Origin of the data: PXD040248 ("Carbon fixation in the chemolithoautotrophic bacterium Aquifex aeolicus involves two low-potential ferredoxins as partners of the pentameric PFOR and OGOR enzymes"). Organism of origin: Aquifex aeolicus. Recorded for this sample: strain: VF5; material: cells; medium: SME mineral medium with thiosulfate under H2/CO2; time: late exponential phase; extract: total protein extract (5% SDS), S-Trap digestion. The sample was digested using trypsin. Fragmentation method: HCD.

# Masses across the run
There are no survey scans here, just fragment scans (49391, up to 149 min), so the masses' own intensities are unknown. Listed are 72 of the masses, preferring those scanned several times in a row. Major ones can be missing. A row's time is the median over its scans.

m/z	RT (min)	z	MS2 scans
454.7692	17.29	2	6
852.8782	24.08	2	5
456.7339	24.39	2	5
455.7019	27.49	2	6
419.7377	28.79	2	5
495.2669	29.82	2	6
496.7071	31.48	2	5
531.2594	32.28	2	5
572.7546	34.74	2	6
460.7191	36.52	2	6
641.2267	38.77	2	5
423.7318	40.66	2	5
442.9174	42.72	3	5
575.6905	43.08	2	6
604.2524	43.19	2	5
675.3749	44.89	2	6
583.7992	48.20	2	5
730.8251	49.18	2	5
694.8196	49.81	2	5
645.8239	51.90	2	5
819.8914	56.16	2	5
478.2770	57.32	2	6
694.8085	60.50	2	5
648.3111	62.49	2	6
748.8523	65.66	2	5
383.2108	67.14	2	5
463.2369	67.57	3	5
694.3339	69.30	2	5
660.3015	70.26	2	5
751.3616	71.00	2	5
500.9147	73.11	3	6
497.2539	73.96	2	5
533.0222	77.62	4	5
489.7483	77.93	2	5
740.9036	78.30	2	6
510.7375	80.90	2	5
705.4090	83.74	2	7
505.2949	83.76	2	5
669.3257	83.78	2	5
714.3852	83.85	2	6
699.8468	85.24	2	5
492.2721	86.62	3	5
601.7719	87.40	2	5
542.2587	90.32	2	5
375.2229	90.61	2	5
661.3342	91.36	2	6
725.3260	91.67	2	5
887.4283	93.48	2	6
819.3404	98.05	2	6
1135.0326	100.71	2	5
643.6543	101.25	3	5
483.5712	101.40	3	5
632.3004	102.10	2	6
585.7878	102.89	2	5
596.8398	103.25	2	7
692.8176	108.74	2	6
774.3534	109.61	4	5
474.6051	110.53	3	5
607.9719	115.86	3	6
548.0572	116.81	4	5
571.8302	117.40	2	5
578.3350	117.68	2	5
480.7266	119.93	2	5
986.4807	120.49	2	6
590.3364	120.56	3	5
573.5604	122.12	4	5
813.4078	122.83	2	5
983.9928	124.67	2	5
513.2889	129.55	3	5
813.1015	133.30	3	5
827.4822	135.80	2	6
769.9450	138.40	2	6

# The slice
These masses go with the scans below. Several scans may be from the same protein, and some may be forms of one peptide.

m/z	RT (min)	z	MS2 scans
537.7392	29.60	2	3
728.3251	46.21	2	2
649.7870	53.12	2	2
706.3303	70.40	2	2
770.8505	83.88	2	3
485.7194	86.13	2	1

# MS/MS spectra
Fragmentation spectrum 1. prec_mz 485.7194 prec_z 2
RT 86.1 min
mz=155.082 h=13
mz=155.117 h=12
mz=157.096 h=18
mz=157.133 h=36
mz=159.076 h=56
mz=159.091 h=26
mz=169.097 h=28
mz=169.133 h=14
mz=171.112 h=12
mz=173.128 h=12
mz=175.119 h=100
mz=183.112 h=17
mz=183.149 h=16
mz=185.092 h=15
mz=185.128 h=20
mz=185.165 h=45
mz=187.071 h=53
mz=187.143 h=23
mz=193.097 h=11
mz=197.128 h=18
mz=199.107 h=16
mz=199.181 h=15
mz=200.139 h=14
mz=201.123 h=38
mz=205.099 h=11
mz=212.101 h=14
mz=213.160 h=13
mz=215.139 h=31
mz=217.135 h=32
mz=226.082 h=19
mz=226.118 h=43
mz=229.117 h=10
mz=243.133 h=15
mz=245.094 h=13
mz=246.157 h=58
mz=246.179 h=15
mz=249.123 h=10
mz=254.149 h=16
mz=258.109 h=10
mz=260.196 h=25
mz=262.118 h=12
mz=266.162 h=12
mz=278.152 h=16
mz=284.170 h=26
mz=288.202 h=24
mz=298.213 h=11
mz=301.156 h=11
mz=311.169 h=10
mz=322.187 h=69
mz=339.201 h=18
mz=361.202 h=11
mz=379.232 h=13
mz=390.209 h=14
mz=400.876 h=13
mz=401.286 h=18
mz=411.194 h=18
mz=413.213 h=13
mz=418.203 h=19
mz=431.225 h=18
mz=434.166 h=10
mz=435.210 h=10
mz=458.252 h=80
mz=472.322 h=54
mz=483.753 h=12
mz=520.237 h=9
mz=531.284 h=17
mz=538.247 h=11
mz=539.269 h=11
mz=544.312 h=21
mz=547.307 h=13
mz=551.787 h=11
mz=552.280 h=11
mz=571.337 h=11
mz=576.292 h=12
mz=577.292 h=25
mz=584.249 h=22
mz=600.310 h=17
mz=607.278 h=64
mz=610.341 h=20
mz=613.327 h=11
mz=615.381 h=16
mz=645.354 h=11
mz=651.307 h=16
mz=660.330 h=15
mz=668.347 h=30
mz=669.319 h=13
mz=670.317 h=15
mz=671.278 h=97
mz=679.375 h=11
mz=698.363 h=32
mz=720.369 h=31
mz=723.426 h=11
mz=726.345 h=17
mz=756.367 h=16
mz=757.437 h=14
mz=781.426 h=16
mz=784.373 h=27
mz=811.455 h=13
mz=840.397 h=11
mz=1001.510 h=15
ID: DALSM(ox)DFR - 99%
From: Molybdopterin-synthase adenylyltransferase (moeB, O67348)
Assignments: y1 = 175.119 | y5 = 671.278 | y2 = 322.187 | y5-CH4SO = 607.278 | a2 = 159.076 | b2 = 187.071 | y6-CH4SO = 720.369 | y6 = 784.373 | y4 = 584.249

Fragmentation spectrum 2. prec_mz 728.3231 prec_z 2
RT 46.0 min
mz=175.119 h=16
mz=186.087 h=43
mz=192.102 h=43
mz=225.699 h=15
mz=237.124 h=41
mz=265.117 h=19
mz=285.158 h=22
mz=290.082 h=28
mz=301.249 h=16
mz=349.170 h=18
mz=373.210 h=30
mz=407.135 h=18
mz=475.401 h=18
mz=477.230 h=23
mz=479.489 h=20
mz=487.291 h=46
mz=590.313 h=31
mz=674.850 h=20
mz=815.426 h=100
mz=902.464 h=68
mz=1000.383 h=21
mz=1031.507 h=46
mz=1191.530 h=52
ID: no peptide assigned

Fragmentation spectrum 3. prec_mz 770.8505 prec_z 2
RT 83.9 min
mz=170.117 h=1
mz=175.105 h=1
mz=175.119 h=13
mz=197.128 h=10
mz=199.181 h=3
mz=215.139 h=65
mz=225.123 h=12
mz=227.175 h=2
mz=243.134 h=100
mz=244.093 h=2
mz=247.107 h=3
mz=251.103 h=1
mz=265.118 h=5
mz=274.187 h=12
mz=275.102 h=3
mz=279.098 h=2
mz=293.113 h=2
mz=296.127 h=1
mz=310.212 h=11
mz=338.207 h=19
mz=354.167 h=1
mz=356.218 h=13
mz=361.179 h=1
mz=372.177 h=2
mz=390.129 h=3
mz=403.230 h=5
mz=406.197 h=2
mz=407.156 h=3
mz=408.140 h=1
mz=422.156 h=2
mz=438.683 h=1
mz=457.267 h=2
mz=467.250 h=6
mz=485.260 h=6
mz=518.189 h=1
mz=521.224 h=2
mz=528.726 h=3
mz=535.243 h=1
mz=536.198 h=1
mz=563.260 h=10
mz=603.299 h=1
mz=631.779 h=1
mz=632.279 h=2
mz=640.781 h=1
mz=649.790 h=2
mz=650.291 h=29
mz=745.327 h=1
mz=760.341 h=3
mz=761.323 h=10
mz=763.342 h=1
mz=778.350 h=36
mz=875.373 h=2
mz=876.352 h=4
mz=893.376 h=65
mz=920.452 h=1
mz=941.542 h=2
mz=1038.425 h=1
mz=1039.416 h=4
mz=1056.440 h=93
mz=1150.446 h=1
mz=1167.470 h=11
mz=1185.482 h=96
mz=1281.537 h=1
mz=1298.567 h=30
ID: ELIEYDQSC(cam)EVR - 99%
From: Molybdopterin-synthase adenylyltransferase (moeB, O67348)
Assignments: b2 = 243.134 | y9 = 1185.482 | y8 = 1056.440 | a2 = 215.139 | y7 = 893.376 | y6 = 778.350 | y10 = 1298.567 | y5 = 650.291 | b3-H2O = 338.207 | y1 = 175.119 | b3 = 356.218 | y2 = 274.187 | b2-H2O = 225.123 | y9-H2O = 1167.470 | y4 = 563.260 | y6-NH3 = 761.323 | b4-H2O = 467.250 | b4 = 485.260 | EY-CO internal = 265.118 | y3 = 403.230 | y7-NH3 = 876.352 | y8-NH3 = 1039.416 | LI-CO internal = 199.181 | EYD-H2O internal = 390.129 | y6-H2O = 760.341 | YDQ internal = 407.156 | y8++ = 528.726 | EY-H2O internal = 275.102 | IEY internal = 406.197 | LI internal = 227.175 | EY internal = 293.113 | y7-H2O = 875.373 | a4 = 457.267 | DQ internal = 244.093 | y10++ = 649.790 | YD internal = 279.098 | y5-H2O = 632.279 | IEYD internal = 521.224 | y8-H2O = 1038.425 | EYD internal = 408.140 | y7-NH3++ = 438.683 | y10-NH3 = 1281.537 | YD-CO internal = 251.103 | y10-H2O++ = 640.781 | EYDQ internal = 536.198

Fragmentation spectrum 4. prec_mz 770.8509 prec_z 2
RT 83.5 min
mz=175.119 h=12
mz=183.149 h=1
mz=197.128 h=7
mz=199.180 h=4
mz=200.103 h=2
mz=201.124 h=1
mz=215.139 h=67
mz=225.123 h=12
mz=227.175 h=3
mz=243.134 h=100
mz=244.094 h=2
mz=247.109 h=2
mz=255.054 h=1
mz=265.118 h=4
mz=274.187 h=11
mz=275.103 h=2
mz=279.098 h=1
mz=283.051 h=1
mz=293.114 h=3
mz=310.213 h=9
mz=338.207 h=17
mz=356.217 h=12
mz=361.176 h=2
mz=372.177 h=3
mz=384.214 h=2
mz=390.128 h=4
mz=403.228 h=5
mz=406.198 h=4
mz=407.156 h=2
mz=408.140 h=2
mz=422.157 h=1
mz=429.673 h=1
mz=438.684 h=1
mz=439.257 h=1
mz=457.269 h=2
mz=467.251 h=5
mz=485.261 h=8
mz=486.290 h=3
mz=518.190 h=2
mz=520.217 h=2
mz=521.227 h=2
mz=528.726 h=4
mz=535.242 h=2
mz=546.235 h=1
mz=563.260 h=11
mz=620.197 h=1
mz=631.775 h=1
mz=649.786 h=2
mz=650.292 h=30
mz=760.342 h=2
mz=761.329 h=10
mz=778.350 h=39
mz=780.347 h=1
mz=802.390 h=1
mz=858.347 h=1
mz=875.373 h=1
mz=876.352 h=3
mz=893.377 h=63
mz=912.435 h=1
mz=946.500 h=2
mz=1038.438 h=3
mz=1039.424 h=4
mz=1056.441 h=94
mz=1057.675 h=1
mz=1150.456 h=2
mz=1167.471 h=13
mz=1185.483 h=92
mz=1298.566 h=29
Same precursor as scan 3 and at about the same time. Shared peaks include that scan's y5, y6, y7, y8, y8++, y9, y10 and y10++.
ID: ELIEYDQSC(cam)EVR - 99%
From: Molybdopterin-synthase adenylyltransferase (moeB, O67348)
Assignments: b2 = 243.134 | y8 = 1056.441 | y9 = 1185.483 | a2 = 215.139 | y7 = 893.377 | y6 = 778.350 | y5 = 650.292 | y10 = 1298.566 | b3-H2O = 338.207 | y9-H2O = 1167.471 | b3 = 356.217 | b2-H2O = 225.123 | y1 = 175.119 | y2 = 274.187 | y4 = 563.260 | y6-NH3 = 761.329 | b4 = 485.261 | b4-H2O = 467.251 | y3 = 403.228 | EYD-H2O internal = 390.128 | LI-CO internal = 199.180 | EY-CO internal = 265.118 | y8++ = 528.726 | IEY internal = 406.198 | LI internal = 227.175 | EY internal = 293.114 | y8-H2O = 1038.438 | y7-NH3 = 876.352 | a4 = 457.269 | y6-H2O = 760.342 | EY-H2O internal = 275.103 | EYD internal = 408.140 | y10++ = 649.786 | IEYD internal = 521.227 | DQ internal = 244.094 | YDQ internal = 407.156 | YD internal = 279.098 | y7-H2O = 875.373 | y4-NH3 = 546.235 | y7-NH3++ = 438.684

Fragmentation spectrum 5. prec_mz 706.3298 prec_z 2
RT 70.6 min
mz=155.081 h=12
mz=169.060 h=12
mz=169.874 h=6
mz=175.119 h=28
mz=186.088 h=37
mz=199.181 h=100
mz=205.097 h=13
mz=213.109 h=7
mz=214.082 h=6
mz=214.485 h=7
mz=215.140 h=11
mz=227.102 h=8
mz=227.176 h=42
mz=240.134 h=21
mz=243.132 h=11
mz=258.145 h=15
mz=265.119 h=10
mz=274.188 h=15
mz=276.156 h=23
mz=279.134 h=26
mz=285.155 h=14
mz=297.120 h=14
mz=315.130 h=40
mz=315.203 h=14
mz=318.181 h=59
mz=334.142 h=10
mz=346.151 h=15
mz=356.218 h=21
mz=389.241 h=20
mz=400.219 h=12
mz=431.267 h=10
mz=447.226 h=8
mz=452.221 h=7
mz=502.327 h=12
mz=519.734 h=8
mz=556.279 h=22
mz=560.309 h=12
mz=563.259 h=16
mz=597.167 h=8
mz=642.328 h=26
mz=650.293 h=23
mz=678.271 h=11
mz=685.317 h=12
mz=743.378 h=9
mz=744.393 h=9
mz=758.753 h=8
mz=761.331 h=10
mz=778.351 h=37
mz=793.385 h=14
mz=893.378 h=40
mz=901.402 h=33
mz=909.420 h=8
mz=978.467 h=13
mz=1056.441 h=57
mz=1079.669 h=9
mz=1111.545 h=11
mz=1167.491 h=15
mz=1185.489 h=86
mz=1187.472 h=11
Compared with scan 3, the neutral mass is about 129.04 Da lighter. The peaks in common include scan 3's y1, y2, y4, y5, y6, y7, y8 and y9. Moved by the same mass: that scan's b3 to 227.176 (b2 here), b4 to 356.218 (b3 here).
ID: LIEYDQSC(cam)EVR - 99%
From: Molybdopterin-synthase adenylyltransferase (moeB, O67348)
Assignments: a2 = 199.181 | y9 = 1185.489 | y8 = 1056.441 | b2 = 227.176 | y7 = 893.378 | y6 = 778.351 | y1 = 175.119 | y5 = 650.293 | b3 = 356.218 | y4 = 563.259 | y2 = 274.188 | IE internal = 243.132 | IE-CO internal = 215.140 | y6-NH3 = 761.331

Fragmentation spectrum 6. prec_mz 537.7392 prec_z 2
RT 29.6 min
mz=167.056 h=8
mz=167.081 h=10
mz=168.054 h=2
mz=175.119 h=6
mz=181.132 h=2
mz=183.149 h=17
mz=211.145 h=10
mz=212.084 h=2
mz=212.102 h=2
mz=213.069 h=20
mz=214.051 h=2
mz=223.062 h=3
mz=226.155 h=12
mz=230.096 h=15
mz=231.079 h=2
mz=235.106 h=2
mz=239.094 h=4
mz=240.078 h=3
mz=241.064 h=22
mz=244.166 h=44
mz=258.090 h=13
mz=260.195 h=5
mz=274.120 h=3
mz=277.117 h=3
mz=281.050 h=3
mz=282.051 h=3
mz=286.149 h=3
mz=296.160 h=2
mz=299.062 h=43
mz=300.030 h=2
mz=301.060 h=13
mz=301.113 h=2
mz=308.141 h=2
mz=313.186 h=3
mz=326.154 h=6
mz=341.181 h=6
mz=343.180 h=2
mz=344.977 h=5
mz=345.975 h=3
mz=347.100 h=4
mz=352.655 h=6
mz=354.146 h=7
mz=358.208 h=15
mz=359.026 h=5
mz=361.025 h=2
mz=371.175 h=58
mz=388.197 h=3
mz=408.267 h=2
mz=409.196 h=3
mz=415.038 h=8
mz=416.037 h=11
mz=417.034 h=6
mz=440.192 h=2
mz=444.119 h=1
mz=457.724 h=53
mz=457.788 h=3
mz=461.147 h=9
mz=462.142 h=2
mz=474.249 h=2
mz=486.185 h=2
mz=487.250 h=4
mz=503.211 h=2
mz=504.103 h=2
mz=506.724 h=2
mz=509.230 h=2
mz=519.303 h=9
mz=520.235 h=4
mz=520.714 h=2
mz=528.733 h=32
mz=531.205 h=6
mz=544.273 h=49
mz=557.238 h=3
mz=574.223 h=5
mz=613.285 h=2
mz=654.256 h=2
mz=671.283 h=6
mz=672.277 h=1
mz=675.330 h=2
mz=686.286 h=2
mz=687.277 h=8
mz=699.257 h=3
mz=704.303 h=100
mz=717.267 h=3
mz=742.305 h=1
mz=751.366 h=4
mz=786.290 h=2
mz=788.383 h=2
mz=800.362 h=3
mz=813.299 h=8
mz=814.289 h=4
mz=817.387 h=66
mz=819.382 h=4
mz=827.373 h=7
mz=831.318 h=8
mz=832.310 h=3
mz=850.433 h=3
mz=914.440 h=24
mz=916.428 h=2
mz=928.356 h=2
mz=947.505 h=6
ID: C(cam)PLC(cam)GENPK - 99%
From: Molybdopterin-synthase adenylyltransferase (moeB, O67348)
Assignments: y6 = 704.303 | y7 = 817.387 | b3 = 371.175 | y8++ = 457.724 | y5 = 544.273 | y2 = 244.166 | precursor-H2O++ = 528.733 | y8 = 914.440 | PL-CO internal = 183.149 | y3 = 358.208 | a2 = 230.096 | b2 = 258.090 | y2-H2O = 226.155 | PL internal = 211.145 | C(cam)GEN internal = 461.147 | y6-NH3 = 687.277 | b7-H2O = 813.299 | b7 = 831.318 | y6++ = 352.655 | y3-NH3 = 341.181 | b4 = 531.205 | PLC(cam)GEN internal = 671.283 | C(cam)GE internal = 347.100 | b7-NH3 = 814.289 | y4 = 487.250 | LC(cam) internal = 274.120 | b6-H2O = 699.257 | y7-NH3 = 800.362 | b6 = 717.267 | b2-H2O = 240.078 | y7++ = 409.196 | PLC(cam)GE internal = 557.238 | y6-H2O = 686.286 | a4 = 503.211 | b8 = 928.356 | GEN internal = 301.113 | a3 = 343.180 | NP internal = 212.102

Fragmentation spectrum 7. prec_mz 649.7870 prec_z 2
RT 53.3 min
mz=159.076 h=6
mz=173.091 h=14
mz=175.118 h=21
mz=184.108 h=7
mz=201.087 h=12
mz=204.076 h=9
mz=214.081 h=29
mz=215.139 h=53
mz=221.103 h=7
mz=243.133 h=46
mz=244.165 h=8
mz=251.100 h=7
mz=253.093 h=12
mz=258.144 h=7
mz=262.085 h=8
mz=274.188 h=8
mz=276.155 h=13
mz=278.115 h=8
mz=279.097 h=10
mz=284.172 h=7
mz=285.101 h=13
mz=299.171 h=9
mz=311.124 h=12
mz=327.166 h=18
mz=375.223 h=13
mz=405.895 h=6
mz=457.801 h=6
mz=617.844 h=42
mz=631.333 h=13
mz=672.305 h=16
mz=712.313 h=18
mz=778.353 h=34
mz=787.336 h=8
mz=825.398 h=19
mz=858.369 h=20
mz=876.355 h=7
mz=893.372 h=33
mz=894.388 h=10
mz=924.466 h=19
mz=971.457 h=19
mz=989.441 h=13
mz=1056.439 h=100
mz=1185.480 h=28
Compared with scan 5, the neutral mass is about 113.09 Da lighter. The peaks in common include that scan's y1, y2, y6, y7, y8 and y9. Moved by the same mass: that scan's b3 to 243.133 (b2 here).
ID: IEYDQSC(cam)EVR - 99%
From: Molybdopterin-synthase adenylyltransferase (moeB, O67348)
Assignments: y8 = 1056.439 | a2 = 215.139 | b2 = 243.133 | y6 = 778.353 | y7 = 893.372 | y9 = 1185.480 | y1 = 175.118 | YD internal = 279.097 | y2 = 274.188 | y7-NH3 = 876.355 | YD-CO internal = 251.100

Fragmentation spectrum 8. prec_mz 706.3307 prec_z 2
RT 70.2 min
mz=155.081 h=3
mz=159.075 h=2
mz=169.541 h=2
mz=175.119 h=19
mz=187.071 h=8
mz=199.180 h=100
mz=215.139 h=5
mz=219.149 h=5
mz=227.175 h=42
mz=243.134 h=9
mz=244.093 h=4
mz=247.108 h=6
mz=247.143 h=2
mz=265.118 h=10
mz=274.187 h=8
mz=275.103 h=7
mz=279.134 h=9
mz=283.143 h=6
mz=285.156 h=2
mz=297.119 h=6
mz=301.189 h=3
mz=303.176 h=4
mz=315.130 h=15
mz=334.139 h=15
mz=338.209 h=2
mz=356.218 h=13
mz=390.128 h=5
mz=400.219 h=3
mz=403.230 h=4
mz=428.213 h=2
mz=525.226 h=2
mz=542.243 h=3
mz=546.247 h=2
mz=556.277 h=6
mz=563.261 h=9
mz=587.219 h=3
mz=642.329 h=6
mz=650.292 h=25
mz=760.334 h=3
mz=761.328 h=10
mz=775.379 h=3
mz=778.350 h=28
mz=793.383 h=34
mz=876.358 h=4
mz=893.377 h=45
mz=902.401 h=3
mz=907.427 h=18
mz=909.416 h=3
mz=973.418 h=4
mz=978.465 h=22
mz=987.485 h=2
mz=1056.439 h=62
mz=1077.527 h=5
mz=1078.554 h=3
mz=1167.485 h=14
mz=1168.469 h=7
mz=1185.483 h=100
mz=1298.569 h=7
Same precursor as scan 5 and at about the same time. Recurring here: scan 5's y1, y2, y4, y5, y6, y7, y8 and y9.
ID: LIEYDQSC(cam)EVR - 99%
From: Molybdopterin-synthase adenylyltransferase (moeB, O67348)
Assignments: a2 = 199.180 | y9 = 1185.483 | y8 = 1056.439 | y7 = 893.377 | b2 = 227.175 | y6 = 778.350 | y5 = 650.292 | y1 = 175.119 | b3 = 356.218 | y6-NH3 = 761.328 | IE internal = 243.134 | y4 = 563.261 | y2 = 274.187 | y10 = 1298.569 | IE-CO internal = 215.139 | y7-NH3 = 876.358 | DQ internal = 244.093 | y3 = 403.230 | y6-H2O = 760.334 | b3-H2O = 338.209

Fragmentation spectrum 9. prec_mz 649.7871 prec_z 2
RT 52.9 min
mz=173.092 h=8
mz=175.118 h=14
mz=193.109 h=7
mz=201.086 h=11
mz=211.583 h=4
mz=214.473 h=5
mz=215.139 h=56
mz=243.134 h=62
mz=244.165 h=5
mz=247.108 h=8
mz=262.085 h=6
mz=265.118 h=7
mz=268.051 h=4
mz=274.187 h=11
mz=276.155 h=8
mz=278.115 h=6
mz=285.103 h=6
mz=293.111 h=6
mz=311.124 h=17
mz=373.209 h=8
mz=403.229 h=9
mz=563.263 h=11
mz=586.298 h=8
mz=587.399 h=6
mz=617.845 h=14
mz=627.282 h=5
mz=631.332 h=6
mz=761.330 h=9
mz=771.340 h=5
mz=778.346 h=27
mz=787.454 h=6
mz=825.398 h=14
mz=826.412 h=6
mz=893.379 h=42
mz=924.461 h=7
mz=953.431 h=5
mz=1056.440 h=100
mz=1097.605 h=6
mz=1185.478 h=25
The same precursor as scan 7 and at about the same time. The peaks in common include that scan's b2, y1, y2, y6, y7, y8 and y9.
ID: IEYDQSC(cam)EVR - 99%
From: Molybdopterin-synthase adenylyltransferase (moeB, O67348)
Assignments: y8 = 1056.440 | b2 = 243.134 | a2 = 215.139 | y7 = 893.379 | y6 = 778.346 | y9 = 1185.478 | y1 = 175.118 | y2 = 274.187 | y4 = 563.263 | y6-NH3 = 761.330 | y3 = 403.229 | EY-CO internal = 265.118 | EY internal = 293.111

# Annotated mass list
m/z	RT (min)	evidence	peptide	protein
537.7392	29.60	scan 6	C(cam)PLC(cam)GENPK	moeB
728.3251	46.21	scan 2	unknown	-
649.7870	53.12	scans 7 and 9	IEYDQSC(cam)EVR	moeB
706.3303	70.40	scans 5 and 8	LIEYDQSC(cam)EVR	moeB
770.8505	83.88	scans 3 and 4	ELIEYDQSC(cam)EVR	moeB
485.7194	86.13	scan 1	DALSM(ox)DFR	moeB

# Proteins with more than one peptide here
- Scans 1, 3, 4, 5, 6, 7, 8 and 9: 5 peptides of Molybdopterin-synthase adenylyltransferase (moeB, O67348). These scans cover residues 231-238, 248-256 and 259-270 of its 271 residues.